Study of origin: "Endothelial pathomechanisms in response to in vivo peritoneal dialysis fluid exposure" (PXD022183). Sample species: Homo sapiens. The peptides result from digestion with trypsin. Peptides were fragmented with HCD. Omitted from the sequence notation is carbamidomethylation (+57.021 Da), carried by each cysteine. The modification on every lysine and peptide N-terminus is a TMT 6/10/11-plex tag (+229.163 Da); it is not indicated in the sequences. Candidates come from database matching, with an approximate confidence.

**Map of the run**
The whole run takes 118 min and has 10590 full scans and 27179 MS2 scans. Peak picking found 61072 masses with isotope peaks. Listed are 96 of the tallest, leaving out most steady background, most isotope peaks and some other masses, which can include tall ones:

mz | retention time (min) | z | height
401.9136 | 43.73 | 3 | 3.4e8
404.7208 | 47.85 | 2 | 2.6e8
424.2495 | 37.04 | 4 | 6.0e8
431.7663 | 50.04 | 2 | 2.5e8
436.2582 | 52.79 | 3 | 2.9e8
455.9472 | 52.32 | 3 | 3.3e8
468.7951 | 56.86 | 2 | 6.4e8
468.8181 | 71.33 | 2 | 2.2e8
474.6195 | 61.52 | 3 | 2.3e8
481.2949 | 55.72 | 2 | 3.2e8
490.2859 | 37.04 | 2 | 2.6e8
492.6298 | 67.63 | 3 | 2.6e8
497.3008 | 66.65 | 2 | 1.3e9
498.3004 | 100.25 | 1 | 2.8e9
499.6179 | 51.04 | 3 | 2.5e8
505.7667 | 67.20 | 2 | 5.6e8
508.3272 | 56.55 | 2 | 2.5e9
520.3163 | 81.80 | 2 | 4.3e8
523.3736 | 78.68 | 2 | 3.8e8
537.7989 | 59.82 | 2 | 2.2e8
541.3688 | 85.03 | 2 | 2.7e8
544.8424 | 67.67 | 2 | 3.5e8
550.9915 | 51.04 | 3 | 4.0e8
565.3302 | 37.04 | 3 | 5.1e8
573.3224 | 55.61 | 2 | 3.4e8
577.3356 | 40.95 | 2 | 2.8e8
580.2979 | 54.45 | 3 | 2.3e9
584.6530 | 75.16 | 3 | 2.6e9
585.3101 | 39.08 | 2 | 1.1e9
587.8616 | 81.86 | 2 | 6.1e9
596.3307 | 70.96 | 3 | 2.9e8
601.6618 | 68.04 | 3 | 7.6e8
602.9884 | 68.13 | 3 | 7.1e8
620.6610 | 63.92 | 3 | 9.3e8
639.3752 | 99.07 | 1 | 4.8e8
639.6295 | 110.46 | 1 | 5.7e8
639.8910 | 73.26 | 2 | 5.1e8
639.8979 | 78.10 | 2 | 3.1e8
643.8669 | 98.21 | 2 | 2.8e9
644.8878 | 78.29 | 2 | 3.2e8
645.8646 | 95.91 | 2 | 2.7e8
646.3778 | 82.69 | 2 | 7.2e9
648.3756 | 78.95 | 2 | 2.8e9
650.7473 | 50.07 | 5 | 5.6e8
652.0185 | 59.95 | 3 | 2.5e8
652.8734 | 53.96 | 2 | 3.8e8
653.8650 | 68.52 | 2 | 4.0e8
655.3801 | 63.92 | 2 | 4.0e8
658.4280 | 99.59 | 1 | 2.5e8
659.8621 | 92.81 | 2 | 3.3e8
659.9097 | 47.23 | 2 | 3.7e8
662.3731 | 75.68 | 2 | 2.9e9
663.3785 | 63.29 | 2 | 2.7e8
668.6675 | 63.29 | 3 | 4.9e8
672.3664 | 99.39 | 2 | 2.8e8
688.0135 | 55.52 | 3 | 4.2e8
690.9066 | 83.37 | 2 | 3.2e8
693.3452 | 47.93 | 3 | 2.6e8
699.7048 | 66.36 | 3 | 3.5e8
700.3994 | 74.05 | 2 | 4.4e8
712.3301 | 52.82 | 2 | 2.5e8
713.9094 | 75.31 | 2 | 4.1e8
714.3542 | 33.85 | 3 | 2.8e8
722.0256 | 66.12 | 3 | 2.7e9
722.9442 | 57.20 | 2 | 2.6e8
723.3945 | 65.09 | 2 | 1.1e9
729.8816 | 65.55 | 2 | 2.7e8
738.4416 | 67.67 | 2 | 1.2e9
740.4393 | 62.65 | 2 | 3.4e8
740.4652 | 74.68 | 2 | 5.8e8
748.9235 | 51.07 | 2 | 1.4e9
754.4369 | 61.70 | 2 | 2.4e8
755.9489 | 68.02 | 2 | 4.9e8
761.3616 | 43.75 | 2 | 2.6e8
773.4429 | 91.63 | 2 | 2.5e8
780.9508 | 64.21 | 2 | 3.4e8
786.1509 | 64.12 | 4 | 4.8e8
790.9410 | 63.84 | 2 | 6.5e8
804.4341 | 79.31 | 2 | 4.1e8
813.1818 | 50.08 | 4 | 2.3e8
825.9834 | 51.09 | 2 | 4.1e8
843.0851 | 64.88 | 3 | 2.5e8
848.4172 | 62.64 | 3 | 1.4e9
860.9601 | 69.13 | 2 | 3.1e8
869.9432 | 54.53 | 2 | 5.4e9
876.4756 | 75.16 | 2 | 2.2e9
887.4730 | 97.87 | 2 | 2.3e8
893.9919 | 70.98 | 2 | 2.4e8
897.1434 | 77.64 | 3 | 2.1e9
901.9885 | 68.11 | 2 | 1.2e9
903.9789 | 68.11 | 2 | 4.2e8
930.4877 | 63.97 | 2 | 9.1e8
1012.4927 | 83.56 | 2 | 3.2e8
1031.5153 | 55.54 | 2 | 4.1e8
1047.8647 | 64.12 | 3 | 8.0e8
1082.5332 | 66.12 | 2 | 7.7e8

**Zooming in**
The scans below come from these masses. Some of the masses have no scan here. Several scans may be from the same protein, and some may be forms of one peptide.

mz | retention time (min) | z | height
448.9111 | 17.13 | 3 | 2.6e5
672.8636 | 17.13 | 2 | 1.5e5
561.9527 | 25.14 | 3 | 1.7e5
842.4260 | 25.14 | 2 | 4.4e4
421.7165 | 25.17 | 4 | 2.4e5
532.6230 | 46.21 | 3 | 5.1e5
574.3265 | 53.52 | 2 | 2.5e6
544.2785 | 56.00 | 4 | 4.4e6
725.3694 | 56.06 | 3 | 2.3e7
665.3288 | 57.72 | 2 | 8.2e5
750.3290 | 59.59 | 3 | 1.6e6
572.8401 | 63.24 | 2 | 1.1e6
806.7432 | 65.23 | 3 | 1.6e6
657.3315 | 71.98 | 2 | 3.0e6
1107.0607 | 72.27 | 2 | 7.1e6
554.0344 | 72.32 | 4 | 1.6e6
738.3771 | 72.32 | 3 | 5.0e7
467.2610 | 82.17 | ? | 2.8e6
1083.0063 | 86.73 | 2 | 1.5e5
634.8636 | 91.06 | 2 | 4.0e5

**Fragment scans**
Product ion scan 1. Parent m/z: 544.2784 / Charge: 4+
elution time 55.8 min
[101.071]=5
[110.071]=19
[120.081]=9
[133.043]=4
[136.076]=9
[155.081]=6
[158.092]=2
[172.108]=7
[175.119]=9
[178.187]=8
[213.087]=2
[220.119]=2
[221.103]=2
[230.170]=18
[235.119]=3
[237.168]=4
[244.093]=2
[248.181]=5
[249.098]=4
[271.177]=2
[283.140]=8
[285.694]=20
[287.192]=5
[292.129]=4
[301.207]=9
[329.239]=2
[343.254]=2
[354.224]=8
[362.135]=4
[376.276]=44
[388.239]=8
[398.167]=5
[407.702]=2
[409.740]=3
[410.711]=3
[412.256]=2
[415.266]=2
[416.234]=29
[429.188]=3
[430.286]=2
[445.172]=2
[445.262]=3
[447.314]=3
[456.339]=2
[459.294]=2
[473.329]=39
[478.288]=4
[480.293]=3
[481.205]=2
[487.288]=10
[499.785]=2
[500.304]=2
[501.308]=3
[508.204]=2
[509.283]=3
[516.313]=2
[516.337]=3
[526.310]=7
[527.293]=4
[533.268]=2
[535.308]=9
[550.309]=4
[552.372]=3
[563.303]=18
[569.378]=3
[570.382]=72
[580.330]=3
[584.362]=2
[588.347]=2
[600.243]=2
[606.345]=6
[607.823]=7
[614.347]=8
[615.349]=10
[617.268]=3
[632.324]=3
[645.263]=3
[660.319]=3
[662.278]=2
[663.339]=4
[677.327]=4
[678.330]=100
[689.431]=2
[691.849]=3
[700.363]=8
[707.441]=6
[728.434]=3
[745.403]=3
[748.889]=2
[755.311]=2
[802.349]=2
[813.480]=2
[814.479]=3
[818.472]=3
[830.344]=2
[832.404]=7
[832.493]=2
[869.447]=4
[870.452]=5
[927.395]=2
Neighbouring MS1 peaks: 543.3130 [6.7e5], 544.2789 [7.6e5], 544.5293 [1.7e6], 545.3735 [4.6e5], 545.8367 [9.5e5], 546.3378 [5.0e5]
Peaks accounted for:
| m/z | ion |
|---|---|
| 376.276 | y_1 +K |
| 473.329 | y_2 +P |
| 237.168 | y_2^2+ |
| 570.382 | y_3 +P |
| 285.694 | y_3^2+ |
| 707.441 | y_4 +H |
| 354.224 | y_4^2+ |
| 499.785 | y_6^2+ +YQ |
| 550.309 | y_7^2+ +T |
| 607.823 | y_8^2+ +D |
| 700.363 | y_10^2+ +GQ |
| 748.889 | y_11^2+ +P |
| 287.192 | b_1 +G |
| 416.234 | b_2 +E |
| 563.303 | b_3 +F |
| 678.330 | b_4 +D |
| 832.404 | b_6 +PG |
| 552.372 | y_3-18 |
| 689.431 | y_4-18 |
| 818.472 | y_5-17 |
| 409.740 | y_5-17^2+ |
| 663.339 | y_9-17^2+ |
| 691.849 | y_10-17^2+ |
| 660.319 | b_4-18 |
| 388.239 | a_2 |
| 535.308 | a_3 |
| 155.081 | int(PG) |
| 213.087 | int(DP) |
| 235.119 | int(HP) |
| 244.093 | int(QD) |
| 283.140 | int(PGQ) |
| 292.129 | int(YQ) |
| 398.167 | int(DPGQ) |
| 429.188 | int(YQH) |
| 508.204 | int(QDTY) |
| 662.278 | int(PGQDTY) |
| 101.071 | imm(Q) |
| 110.071 | imm(H) |
| 120.081 | imm(F) |
| 136.076 | imm(Y) |
| 230.170 | whole tag |
Suggested sequence: GEFDPGQDTYQHPPK (0.99)

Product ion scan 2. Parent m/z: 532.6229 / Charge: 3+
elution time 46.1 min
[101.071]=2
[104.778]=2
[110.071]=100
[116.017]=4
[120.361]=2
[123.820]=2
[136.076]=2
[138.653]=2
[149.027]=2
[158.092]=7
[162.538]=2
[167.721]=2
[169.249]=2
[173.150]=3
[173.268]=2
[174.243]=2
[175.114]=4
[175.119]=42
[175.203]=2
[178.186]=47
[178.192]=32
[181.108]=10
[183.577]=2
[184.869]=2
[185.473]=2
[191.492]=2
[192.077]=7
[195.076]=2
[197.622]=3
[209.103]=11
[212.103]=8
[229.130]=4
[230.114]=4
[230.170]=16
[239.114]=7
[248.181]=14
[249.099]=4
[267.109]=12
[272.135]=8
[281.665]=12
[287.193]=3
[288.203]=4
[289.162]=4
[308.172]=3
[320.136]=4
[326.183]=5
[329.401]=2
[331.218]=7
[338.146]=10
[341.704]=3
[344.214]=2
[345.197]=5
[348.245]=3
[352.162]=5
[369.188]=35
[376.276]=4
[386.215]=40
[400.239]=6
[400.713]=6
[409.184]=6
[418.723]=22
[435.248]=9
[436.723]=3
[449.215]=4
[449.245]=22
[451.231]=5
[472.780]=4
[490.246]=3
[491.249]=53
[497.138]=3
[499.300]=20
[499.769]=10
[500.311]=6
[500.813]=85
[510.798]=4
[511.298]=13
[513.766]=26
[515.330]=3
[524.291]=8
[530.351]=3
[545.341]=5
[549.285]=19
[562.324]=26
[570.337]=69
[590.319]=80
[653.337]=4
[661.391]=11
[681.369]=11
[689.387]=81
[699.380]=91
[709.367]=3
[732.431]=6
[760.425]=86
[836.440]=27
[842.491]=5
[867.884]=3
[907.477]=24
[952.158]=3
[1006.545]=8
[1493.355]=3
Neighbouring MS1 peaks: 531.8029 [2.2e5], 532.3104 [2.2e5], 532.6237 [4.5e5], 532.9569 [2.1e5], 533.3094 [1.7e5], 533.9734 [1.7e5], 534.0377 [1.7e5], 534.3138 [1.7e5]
Peaks accounted for:
| m/z | ion |
|---|---|
| 175.119 | y_1 +R |
| 289.162 | y_2 +N |
| 386.215 | y_3 +P |
| 499.300 | y_4 +L |
| 570.337 | y_5 +A |
| 699.380 | y_6 +E |
| 836.440 | y_7 +H |
| 418.723 | y_7^2+ |
| 907.477 | y_8 +A |
| 1006.545 | y_9 +V |
| 331.218 | b_1 +T |
| 491.249 | b_2 +C |
| 590.319 | b_3 +V |
| 689.387 | b_4 +V |
| 760.425 | b_5 +A |
| 449.245 | b_6^2+ +H |
| 513.766 | b_7^2+ +E |
| 549.285 | b_8^2+ +A |
| 158.092 | y_1-17 |
| 272.135 | y_2-17 |
| 369.188 | y_3-17 |
| 681.369 | y_6-18 |
| 562.324 | a_3 |
| 661.391 | a_4 |
| 732.431 | a_5 |
| 181.108 | int(AH-28) |
| 209.103 | int(AH) |
| 212.103 | int(PN) |
| 239.114 | int(HE-28) |
| 249.099 | int(HE-18) |
| 267.109 | int(HE) |
| 308.172 | int(VAH) |
| 320.136 | int(AHE-18) |
| 338.146 | int(AHE) |
| 409.184 | int(AHEA) |
| 451.231 | int(HEAL) |
| 110.071 | imm(H) |
| 230.170 | whole tag |
Suggested sequence: TCVVAHEALPNR (0.99)

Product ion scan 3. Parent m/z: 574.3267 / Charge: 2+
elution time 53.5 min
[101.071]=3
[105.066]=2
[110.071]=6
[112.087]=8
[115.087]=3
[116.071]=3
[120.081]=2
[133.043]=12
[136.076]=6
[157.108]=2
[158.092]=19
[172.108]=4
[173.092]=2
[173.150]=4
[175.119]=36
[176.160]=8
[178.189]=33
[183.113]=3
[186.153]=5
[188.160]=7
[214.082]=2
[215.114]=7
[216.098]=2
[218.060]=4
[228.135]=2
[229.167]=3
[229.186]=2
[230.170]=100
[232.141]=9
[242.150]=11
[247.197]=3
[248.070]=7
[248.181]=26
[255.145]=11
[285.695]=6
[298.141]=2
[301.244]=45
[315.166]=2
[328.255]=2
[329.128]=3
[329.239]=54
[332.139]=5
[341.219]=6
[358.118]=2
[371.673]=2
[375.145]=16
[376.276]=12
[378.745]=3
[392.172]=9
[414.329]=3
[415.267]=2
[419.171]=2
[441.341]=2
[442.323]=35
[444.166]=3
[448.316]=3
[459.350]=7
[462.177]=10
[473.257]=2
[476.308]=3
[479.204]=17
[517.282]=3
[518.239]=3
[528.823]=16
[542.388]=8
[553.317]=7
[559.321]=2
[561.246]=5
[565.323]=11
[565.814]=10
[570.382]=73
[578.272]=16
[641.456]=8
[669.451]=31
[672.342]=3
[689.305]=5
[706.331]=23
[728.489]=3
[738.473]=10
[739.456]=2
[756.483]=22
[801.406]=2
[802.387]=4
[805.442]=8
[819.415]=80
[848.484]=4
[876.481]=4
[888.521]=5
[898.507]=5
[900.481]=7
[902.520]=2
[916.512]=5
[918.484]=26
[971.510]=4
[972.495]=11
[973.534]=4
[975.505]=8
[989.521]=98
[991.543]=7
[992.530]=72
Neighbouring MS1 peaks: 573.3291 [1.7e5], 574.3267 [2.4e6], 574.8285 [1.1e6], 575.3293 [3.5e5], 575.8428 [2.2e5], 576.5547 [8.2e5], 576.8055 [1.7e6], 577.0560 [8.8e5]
Peaks accounted for:
| m/z | ion |
|---|---|
| 175.119 | y_1 +R |
| 232.141 | y_2 +G |
| 392.172 | y_3 +C |
| 479.204 | y_4 +S |
| 578.272 | y_5 +V |
| 706.331 | y_6 +Q |
| 819.415 | y_7 +L |
| 329.239 | b_1 +V |
| 442.323 | b_2 +L |
| 570.382 | b_3 +Q |
| 669.451 | b_4 +V |
| 756.483 | b_5 +S |
| 916.512 | b_6 +C |
| 973.534 | b_7 +G |
| 157.108 | y_1-18 |
| 158.092 | y_1-17 |
| 215.114 | y_2-17 |
| 375.145 | y_3-17 |
| 462.177 | y_4-17 |
| 561.246 | y_5-17 |
| 689.305 | y_6-17 |
| 801.406 | y_7-18 |
| 802.387 | y_7-17 |
| 738.473 | b_5-18 |
| 739.456 | b_5-17 |
| 898.507 | b_6-18 |
| 301.244 | a_1 |
| 414.329 | a_2 |
| 542.388 | a_3 |
| 641.456 | a_4 |
| 728.489 | a_5 |
| 888.521 | a_6 |
| 565.323 | precursor-18^2+ |
| 565.814 | precursor-17^2+ |
| 218.060 | int(CG) |
| 228.135 | int(QV) |
| 242.150 | int(LQ) |
| 248.070 | int(SC) |
| 315.166 | int(QVS) |
| 341.219 | int(LQV) |
| 101.071 | imm(Q) |
| 112.087 | imm(R-17) |
| 133.043 | imm(C(cam)) |
| 230.170 | whole tag |
Suggested sequence: VLQVSCGR (0.99)

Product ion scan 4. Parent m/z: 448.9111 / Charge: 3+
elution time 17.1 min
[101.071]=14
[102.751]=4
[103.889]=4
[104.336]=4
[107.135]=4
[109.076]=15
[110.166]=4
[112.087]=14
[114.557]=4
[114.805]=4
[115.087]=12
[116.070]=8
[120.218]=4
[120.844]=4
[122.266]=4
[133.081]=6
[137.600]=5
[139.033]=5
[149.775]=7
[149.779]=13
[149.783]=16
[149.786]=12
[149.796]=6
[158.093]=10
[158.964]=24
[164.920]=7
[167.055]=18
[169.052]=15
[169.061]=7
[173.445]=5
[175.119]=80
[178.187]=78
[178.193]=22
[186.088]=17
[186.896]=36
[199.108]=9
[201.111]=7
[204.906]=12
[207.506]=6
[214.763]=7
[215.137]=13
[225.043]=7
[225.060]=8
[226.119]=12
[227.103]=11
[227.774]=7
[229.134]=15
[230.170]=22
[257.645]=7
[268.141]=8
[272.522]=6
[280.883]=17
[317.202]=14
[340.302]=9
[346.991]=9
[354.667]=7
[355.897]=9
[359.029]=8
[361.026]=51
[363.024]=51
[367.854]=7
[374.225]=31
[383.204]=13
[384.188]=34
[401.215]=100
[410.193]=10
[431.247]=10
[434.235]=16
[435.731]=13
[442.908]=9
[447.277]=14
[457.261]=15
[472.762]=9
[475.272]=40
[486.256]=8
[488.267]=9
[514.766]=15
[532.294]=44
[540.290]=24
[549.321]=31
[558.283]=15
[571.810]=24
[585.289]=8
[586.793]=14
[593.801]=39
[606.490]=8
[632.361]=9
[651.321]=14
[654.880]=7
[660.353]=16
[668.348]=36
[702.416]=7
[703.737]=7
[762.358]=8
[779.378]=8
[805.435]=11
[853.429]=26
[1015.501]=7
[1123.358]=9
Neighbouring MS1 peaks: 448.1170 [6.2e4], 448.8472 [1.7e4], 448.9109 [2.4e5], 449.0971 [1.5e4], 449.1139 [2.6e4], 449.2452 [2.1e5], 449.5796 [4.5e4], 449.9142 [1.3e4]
Peaks accounted for:
| m/z | ion |
|---|---|
| 175.119 | y_1 +R |
| 401.215 | y_3 +PE |
| 201.111 | y_3^2+ |
| 435.731 | y_7^2+ |
| 486.256 | y_8^2+ +T |
| 514.766 | y_9^2+ +G |
| 317.202 | b_1 +S |
| 374.225 | b_2 +G |
| 475.272 | b_3 +T |
| 532.294 | b_4 +G |
| 660.353 | b_5 +Q |
| 472.762 | b_7^2+ +QR |
| 158.093 | y_1-17 |
| 383.204 | y_3-18 |
| 384.188 | y_3-17 |
| 540.290 | y_4-17 |
| 668.348 | y_5-17 |
| 853.429 | y_7-17 |
| 457.261 | b_3-18 |
| 447.277 | a_3 |
| 632.361 | a_5 |
| 442.908 | precursor-18^3+ |
| 101.071 | imm(Q) |
| 112.087 | imm(R-17) |
| 230.170 | whole tag |
Suggested sequence: SGTGQQRPER (0.99)

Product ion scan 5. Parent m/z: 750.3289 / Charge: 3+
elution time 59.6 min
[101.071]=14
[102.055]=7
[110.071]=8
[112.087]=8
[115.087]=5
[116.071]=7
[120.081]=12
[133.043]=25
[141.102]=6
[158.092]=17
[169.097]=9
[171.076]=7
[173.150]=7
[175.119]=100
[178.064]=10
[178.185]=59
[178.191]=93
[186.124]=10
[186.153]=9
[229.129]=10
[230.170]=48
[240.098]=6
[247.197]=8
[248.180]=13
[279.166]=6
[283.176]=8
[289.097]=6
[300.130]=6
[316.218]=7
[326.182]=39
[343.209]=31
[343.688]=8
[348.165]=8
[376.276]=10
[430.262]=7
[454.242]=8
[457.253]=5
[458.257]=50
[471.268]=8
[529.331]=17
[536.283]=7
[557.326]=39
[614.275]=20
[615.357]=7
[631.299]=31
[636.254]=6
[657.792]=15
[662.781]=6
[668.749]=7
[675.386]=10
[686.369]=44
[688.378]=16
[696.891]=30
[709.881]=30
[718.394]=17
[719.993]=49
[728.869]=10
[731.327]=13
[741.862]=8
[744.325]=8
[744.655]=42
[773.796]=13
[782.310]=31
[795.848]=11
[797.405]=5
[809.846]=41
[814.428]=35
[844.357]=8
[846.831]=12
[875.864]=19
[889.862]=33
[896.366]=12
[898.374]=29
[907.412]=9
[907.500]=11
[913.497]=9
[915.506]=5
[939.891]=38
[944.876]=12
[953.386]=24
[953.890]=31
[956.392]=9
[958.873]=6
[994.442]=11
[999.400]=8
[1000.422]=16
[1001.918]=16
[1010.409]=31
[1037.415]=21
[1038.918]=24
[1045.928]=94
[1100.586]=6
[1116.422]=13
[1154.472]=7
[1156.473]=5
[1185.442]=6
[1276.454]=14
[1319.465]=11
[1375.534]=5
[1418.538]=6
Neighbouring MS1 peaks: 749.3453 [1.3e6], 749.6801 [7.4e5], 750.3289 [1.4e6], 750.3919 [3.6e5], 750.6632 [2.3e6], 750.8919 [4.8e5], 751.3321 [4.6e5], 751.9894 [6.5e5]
Peaks accounted for:
| m/z | ion |
|---|---|
| 175.119 | y_1 +R |
| 343.209 | y_3 +PA |
| 471.268 | y_4 +Q |
| 631.299 | y_5 +C |
| 668.749 | y_10^2+ |
| 846.831 | y_13^2+ +EQV |
| 896.366 | y_14^2+ +V |
| 953.386 | y_15^2+ +N |
| 458.257 | b_2 +NN |
| 557.326 | b_3 +V |
| 686.369 | b_4 +E |
| 814.428 | b_5 +Q |
| 913.497 | b_6 +V |
| 158.092 | y_1-17 |
| 229.129 | y_2-17 |
| 326.182 | y_3-17 |
| 454.242 | y_4-17 |
| 614.275 | y_5-17 |
| 999.400 | y_8-17 |
| 1319.465 | y_10-17 |
| 1418.538 | y_11-17 |
| 773.796 | y_12-17^2+ |
| 944.876 | y_15-17^2+ |
| 797.405 | b_5-17 |
| 316.218 | a_1 |
| 430.262 | a_2 |
| 529.331 | a_3 |
| 744.325 | precursor-18^3+ |
| 744.655 | precursor-17^3+ |
| 101.071 | imm(Q) |
| 102.055 | imm(E) |
| 112.087 | imm(R-17) |
| 120.081 | imm(F) |
| 133.043 | imm(C(cam)) |
| 230.170 | whole tag |
| 953.890 | y_15^2+ iso1 |
Suggested sequence: NNVEQVCCSFECQPAR plus a sodium ion in place of a proton (+21.982 Da), site not determined (0.90)

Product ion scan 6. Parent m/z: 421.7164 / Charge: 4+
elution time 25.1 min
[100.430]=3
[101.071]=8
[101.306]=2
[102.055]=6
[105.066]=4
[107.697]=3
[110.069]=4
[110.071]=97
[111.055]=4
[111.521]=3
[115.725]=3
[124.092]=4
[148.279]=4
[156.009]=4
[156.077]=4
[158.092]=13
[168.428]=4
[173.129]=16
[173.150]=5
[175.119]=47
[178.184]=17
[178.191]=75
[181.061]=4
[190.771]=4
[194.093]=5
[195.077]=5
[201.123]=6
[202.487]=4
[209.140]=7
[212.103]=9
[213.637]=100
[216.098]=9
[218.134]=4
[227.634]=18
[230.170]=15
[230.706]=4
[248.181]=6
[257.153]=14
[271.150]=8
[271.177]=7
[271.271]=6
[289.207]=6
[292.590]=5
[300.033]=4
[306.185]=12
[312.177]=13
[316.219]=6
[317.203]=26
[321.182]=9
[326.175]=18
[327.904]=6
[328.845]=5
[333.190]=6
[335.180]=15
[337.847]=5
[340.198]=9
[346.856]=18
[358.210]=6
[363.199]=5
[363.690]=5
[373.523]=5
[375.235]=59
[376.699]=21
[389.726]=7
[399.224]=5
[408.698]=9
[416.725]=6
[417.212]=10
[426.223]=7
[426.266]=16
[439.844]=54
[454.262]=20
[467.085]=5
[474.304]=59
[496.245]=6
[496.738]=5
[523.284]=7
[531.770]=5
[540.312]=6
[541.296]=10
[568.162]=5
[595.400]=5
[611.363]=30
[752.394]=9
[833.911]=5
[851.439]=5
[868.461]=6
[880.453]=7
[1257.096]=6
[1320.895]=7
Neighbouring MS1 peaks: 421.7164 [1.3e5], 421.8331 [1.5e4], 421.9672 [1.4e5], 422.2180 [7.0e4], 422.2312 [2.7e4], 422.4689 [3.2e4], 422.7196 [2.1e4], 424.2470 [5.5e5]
Peaks accounted for:
| m/z | ion |
|---|---|
| 175.119 | y_1 +R |
| 375.235 | y_3 +SL |
| 474.304 | y_4 +V |
| 611.363 | y_5 +H |
| 306.185 | y_5^2+ |
| 868.461 | y_7 +QE |
| 317.203 | b_1 +S |
| 454.262 | b_2 +H |
| 227.634 | b_2^2+ |
| 541.296 | b_3 +S |
| 271.150 | b_3^2+ |
| 335.180 | b_4^2+ +Q |
| 408.698 | b_5^2+ +M[Oxidation] |
| 158.092 | y_1-17 |
| 271.177 | y_2-17 |
| 358.210 | y_3-17 |
| 851.439 | y_7-17 |
| 426.223 | y_7-17^2+ |
| 523.284 | b_3-18 |
| 326.175 | b_4-18^2+ |
| 752.394 | b_5-64 |
| 880.453 | b_6-64 |
| 289.207 | a_1 |
| 426.266 | a_2 |
| 417.212 | precursor-18^4+ |
| 173.129 | int(SL-28) |
| 201.123 | int(SL) |
| 216.098 | int(SQ) |
| 101.071 | imm(Q) |
| 102.055 | imm(E) |
| 110.071 | imm(H) |
| 230.170 | whole tag |
Suggested sequence: SHSQM[Oxidation]QEHVSLR (0.99)

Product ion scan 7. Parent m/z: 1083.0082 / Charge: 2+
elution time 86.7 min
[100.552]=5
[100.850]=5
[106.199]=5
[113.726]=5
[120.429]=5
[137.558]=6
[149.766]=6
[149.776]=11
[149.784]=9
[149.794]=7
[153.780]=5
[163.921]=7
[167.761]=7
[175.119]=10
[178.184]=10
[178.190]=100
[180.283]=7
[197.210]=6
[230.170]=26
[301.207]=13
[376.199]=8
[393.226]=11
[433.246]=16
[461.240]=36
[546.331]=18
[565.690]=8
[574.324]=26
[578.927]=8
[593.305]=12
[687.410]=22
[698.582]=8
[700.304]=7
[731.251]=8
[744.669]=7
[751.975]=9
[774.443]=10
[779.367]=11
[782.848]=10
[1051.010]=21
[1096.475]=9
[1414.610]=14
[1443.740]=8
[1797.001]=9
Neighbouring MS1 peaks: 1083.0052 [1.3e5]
Peaks accounted for:
| m/z | ion |
|---|---|
| 175.119 | y_1 +R |
| 393.226 | y_3 +FA |
| 593.305 | y_5 +AE |
| 779.367 | y_7 +GE |
| 301.207 | b_1 +A |
| 461.240 | b_2 +C |
| 574.324 | b_3 +L |
| 687.410 | b_4 +I |
| 774.443 | b_5 +S |
| 376.199 | y_3-17 |
| 1414.610 | y_13-64 |
| 433.246 | a_2 |
| 546.331 | a_3 |
| 1051.010 | precursor-64^2+ |
| 230.170 | whole tag |
Suggested sequence: ACLISM[Oxidation]GYNMGEAEFAR (0.70); else ACLISMGYNM[Oxidation]GEAEFAR (0.25)
Localization is not certain.

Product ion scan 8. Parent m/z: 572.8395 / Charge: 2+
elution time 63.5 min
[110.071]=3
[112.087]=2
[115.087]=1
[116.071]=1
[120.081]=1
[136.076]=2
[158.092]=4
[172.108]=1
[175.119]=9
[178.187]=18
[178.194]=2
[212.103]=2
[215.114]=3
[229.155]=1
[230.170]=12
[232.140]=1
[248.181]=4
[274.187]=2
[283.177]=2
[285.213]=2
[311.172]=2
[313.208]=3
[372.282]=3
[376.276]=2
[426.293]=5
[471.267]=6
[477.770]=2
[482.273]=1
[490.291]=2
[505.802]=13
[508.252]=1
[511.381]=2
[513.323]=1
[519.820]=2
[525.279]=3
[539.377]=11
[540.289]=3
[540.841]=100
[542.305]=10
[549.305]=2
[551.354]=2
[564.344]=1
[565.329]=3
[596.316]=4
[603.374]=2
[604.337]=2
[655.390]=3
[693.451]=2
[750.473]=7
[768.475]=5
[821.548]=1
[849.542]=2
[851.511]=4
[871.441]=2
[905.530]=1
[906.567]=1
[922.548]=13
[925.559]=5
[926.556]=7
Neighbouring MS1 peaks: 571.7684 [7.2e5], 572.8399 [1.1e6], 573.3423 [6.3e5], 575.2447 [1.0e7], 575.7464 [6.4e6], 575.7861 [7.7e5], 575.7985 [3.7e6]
Peaks accounted for:
| m/z | ion |
|---|---|
| 175.119 | y_1 +R |
| 232.140 | y_2 +G |
| 542.305 | y_6 |
| 655.390 | y_7 +L |
| 768.475 | y_8 +L |
| 490.291 | b_2 +M[Oxidation]L |
| 603.374 | b_3 +L |
| 158.092 | y_1-17 |
| 215.114 | y_2-17 |
| 525.279 | y_6-17 |
| 426.293 | b_2-64 |
| 539.377 | b_3-64 |
| 693.451 | b_5-64 |
| 750.473 | b_6-64 |
| 849.542 | b_7-64 |
| 906.567 | b_8-64 |
| 540.841 | precursor-64^2+ |
| 112.087 | imm(R-17) |
| 230.170 | whole tag |
Suggested sequence: M[Oxidation]LLPGGVGR (0.90)

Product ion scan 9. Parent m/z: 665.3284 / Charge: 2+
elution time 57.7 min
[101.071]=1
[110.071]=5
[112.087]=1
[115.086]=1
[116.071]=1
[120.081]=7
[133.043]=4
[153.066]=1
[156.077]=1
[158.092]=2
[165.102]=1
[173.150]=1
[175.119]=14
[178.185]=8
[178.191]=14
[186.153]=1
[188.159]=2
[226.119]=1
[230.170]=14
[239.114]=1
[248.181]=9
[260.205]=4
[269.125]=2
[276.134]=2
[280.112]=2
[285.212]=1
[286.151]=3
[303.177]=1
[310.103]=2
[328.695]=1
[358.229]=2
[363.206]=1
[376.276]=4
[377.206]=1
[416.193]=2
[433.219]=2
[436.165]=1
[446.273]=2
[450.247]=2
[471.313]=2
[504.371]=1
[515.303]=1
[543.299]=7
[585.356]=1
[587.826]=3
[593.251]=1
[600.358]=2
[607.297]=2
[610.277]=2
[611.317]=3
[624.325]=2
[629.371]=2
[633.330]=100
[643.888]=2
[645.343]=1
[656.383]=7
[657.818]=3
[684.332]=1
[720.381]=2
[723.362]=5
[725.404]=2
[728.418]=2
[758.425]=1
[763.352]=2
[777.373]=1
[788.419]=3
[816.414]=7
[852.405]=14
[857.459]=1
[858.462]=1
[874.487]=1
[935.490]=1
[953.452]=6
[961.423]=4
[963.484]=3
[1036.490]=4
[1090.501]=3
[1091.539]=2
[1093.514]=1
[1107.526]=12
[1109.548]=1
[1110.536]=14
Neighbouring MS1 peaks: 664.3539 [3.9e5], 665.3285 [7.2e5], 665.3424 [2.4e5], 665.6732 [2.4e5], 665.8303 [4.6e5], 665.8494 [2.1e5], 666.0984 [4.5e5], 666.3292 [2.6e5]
Peaks accounted for:
| m/z | ion |
|---|---|
| 175.119 | y_1 +R |
| 303.177 | y_2 +Q |
| 450.247 | y_3 +F |
| 610.277 | y_4 +C |
| 723.362 | y_5 +L |
| 852.405 | y_6 +E |
| 953.452 | y_7 +T |
| 377.206 | b_1 +M[Oxidation] |
| 607.297 | b_3 +TE |
| 720.381 | b_4 +L |
| 158.092 | y_1-17 |
| 286.151 | y_2-17 |
| 433.219 | y_3-17 |
| 593.251 | y_4-17 |
| 543.299 | b_3-64 |
| 656.383 | b_4-64 |
| 816.414 | b_5-64 |
| 963.484 | b_6-64 |
| 1091.539 | b_7-64 |
| 633.330 | precursor-64^2+ |
| 101.071 | imm(Q) |
| 112.087 | imm(R-17) |
| 120.081 | imm(F) |
| 133.043 | imm(C(cam)) |
| 230.170 | whole tag |
Suggested sequence: M[Oxidation]TELCFQR (0.99)

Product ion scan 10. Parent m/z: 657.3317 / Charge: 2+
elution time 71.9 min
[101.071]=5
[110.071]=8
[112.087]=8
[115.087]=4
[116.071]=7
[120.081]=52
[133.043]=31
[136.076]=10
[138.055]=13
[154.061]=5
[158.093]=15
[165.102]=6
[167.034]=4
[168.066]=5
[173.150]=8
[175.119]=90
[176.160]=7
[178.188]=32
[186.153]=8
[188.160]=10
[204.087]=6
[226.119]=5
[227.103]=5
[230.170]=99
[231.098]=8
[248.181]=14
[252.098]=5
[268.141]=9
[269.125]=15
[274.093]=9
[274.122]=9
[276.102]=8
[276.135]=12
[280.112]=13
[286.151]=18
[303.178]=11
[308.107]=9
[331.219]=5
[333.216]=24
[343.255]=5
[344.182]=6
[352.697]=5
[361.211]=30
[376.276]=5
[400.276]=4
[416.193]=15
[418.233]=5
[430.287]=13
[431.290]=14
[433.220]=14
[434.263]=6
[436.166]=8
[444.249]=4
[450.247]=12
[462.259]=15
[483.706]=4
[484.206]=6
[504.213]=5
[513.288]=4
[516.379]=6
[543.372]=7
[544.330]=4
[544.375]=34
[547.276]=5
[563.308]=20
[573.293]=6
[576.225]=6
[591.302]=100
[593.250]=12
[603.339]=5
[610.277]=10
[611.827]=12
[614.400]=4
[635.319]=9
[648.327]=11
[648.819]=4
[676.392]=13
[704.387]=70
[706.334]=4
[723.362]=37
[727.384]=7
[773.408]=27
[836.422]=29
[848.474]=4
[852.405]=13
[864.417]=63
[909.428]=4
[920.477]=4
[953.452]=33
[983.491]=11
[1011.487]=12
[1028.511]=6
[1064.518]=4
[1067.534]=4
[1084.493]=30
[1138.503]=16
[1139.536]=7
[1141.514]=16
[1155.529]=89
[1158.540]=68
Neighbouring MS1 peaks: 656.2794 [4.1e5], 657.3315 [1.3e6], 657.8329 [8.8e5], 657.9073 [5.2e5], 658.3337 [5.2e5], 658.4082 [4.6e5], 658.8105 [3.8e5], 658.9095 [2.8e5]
Relative to scan 9, the neutral mass is about 15.99 Da lighter. The peaks in common include scan 9's y_1, y_2, y_3, y_4, y_5, y_6 and y_7. Moved by the same mass: that scan's b_1 to 361.211, b_3 to 591.302, b_4 to 704.387.
Peaks accounted for:
| m/z | ion |
|---|---|
| 175.119 | y_1 +R |
| 303.178 | y_2 +Q |
| 450.247 | y_3 +F |
| 610.277 | y_4 +C |
| 723.362 | y_5 +L |
| 852.405 | y_6 +E |
| 953.452 | y_7 +T |
| 361.211 | b_1 +M |
| 462.259 | b_2 +T |
| 591.302 | b_3 +E |
| 704.387 | b_4 +L |
| 864.417 | b_5 +C |
| 1011.487 | b_6 +F |
| 1139.536 | b_7 +Q |
| 158.093 | y_1-17 |
| 286.151 | y_2-17 |
| 433.220 | y_3-17 |
| 593.250 | y_4-17 |
| 706.334 | y_5-17 |
| 444.249 | b_2-18 |
| 573.293 | b_3-18 |
| 333.216 | a_1 |
| 434.263 | a_2 |
| 563.308 | a_3 |
| 676.392 | a_4 |
| 836.422 | a_5 |
| 983.491 | a_6 |
| 648.327 | precursor-18^2+ |
| 648.819 | precursor-17^2+ |
| 231.098 | int(TE) |
| 274.122 | int(LC) |
| 276.135 | int(FQ) |
| 280.112 | int(CF-28) |
| 308.107 | int(CF) |
| 344.182 | int(TEL) |
| 436.166 | int(CFQ) |
| 504.213 | int(TELC) |
| 101.071 | imm(Q) |
| 112.087 | imm(R-17) |
| 120.081 | imm(F) |
| 133.043 | imm(C(cam)) |
| 230.170 | whole tag |
Suggested sequence: MTELCFQR (0.99)

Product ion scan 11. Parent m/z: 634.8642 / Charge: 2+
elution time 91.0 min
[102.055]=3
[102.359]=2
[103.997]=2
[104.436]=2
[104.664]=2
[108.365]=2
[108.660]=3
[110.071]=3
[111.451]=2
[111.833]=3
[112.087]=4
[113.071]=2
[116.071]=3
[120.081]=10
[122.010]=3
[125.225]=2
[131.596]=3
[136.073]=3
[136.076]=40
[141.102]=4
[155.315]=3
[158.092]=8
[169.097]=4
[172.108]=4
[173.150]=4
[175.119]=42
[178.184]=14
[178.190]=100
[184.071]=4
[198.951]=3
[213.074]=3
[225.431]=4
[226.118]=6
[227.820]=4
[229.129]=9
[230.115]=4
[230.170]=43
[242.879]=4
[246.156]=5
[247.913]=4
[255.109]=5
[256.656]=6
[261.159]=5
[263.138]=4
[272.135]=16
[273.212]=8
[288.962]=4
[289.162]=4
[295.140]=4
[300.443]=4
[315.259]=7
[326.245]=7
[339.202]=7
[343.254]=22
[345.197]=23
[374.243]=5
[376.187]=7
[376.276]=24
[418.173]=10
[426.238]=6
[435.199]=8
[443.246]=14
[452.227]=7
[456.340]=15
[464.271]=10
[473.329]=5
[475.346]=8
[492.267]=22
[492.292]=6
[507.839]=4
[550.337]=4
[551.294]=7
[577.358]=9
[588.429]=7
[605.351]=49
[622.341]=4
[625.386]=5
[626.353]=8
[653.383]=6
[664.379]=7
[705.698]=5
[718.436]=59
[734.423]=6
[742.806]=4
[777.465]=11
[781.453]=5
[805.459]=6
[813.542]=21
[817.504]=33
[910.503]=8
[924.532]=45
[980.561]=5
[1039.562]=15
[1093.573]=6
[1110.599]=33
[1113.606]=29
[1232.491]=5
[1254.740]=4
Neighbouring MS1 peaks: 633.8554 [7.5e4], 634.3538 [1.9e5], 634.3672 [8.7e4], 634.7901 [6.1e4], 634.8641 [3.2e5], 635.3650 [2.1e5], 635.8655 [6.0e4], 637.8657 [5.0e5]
Peaks accounted for:
| m/z | ion |
|---|---|
| 175.119 | y_1 +R |
| 289.162 | y_2 +N |
| 452.227 | y_3 +Y |
| 551.294 | y_4 +V |
| 664.379 | y_5 +L |
| 777.465 | y_6 +L |
| 924.532 | y_7 +F |
| 345.197 | b_1 +D |
| 492.267 | b_2 +F |
| 605.351 | b_3 +L |
| 718.436 | b_4 +L |
| 817.504 | b_5 +V |
| 980.561 | b_6 +Y |
| 158.092 | y_1-17 |
| 272.135 | y_2-17 |
| 435.199 | y_3-17 |
| 464.271 | a_2 |
| 577.358 | a_3 |
| 626.353 | precursor-17^2+ |
| 261.159 | int(FL) |
| 263.138 | int(VY) |
| 326.245 | int(LLV) |
| 374.243 | int(FLL) |
| 112.087 | imm(R-17) |
| 120.081 | imm(F) |
| 136.076 | imm(Y) |
| 230.170 | whole tag |
Suggested sequence: DFLLVYNR (0.99)

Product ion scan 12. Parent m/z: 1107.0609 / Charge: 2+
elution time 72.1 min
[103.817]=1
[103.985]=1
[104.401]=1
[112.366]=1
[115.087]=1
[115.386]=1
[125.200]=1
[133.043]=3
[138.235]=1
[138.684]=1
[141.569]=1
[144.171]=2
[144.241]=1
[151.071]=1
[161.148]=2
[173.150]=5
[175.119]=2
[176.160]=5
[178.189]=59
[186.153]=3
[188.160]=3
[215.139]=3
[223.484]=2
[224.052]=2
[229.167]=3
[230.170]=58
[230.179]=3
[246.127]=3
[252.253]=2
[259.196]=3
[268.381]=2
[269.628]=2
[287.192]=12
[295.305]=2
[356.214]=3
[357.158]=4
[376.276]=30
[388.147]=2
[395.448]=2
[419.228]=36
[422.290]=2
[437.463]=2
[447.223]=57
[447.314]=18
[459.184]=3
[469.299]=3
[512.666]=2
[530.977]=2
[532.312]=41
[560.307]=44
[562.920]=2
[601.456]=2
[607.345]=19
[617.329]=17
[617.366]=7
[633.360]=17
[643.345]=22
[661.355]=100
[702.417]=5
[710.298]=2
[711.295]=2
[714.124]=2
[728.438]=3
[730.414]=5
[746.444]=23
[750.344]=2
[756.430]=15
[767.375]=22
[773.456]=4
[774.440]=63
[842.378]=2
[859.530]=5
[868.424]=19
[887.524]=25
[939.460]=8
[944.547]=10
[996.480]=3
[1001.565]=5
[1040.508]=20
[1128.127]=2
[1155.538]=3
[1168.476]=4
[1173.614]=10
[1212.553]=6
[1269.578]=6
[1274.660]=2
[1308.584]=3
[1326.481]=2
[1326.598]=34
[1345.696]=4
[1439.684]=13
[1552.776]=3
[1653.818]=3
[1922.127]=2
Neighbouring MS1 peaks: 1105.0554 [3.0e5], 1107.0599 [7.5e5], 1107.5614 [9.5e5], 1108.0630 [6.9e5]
Peaks accounted for:
| m/z | ion |
|---|---|
| 376.276 | y_1 +K |
| 447.314 | y_2 +A |
| 607.345 | y_3 +C |
| 767.375 | y_4 +C |
| 868.424 | y_5 +T |
| 939.460 | y_6 +A |
| 1040.508 | y_7 +T |
| 1155.538 | y_8 +D |
| 1212.553 | y_9 +G |
| 1269.578 | y_10 +G |
| 1326.598 | y_11 +G |
| 1439.684 | y_12 +I |
| 1552.776 | y_13 +I |
| 1653.818 | y_14 +T |
| 287.192 | b_1 +G |
| 447.223 | b_2 +C |
| 560.307 | b_3 +I |
| 661.355 | b_4 +T |
| 774.440 | b_5 +I |
| 887.524 | b_6 +I |
| 944.547 | b_7 +G |
| 1001.565 | b_8 +G |
| 1173.614 | b_10 +GD |
| 1274.660 | b_11 +T |
| 1345.696 | b_12 +A |
| 750.344 | y_4-17 |
| 1308.584 | y_11-18 |
| 643.345 | b_4-18 |
| 756.430 | b_5-18 |
| 259.196 | a_1 |
| 419.228 | a_2 |
| 532.312 | a_3 |
| 633.360 | a_4 |
| 746.444 | a_5 |
| 859.530 | a_6 |
| 215.139 | int(IT) |
| 133.043 | imm(C(cam)) |
| 230.170 | whole tag |
Suggested sequence: GCITIIGGGDTATCCAK (0.99)

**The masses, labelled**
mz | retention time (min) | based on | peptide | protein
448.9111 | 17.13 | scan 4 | SGTGQQRPER | COL6A1
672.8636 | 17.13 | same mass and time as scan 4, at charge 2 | SGTGQQRPER | COL6A1
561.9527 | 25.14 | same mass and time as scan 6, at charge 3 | SHSQM[Oxidation]QEHVSLR | COL6A1
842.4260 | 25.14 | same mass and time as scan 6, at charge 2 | SHSQM[Oxidation]QEHVSLR | COL6A1
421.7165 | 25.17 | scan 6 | SHSQM[Oxidation]QEHVSLR | COL6A1
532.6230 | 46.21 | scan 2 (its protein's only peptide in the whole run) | TCVVAHEALPNR | IGHM (or a close relative) (rests on one peptide)
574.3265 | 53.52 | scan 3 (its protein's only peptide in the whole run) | VLQVSCGR | RCC1L (rests on one peptide)
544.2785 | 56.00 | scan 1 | GEFDPGQDTYQHPPK | ACO2
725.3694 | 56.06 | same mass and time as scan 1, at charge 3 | GEFDPGQDTYQHPPK | ACO2
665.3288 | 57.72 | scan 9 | M[Oxidation]TELCFQR | TIMM10B
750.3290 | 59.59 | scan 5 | NNVEQVCCSFECQPAR, carrying a sodium ion in place of a proton (+21.982 Da) at an undetermined site | COL6A1
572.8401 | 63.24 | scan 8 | M[Oxidation]LLPGGVGR | OLFML1
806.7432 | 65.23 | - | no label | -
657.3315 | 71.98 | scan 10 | MTELCFQR | TIMM10B
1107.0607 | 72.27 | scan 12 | GCITIIGGGDTATCCAK | PGK1
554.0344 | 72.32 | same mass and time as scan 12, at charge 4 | GCITIIGGGDTATCCAK | PGK1
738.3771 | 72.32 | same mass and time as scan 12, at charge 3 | GCITIIGGGDTATCCAK | PGK1
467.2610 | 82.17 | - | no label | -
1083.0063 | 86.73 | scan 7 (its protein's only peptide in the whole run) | ACLISM[Oxidation]GYNMGEAEFAR (site uncertain) | ACTN1 (or a close relative) (rests on one peptide)
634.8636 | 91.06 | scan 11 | DFLLVYNR | TIMM10B

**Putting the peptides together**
- Scans 4, 5 and 6: 3 peptides of Collagen alpha-1(VI) chain (COL6A1, P12109). These scans cover residues 241-256, 666-677 and 879-888 of its 1028 residues.
- Scans 9, 10 and 11: 2 peptides of Mitochondrial import inner membrane translocase subunit Tim10 B (TIMM10B, Q9Y5J6). These scans cover residues 16-31 of its 103 residues.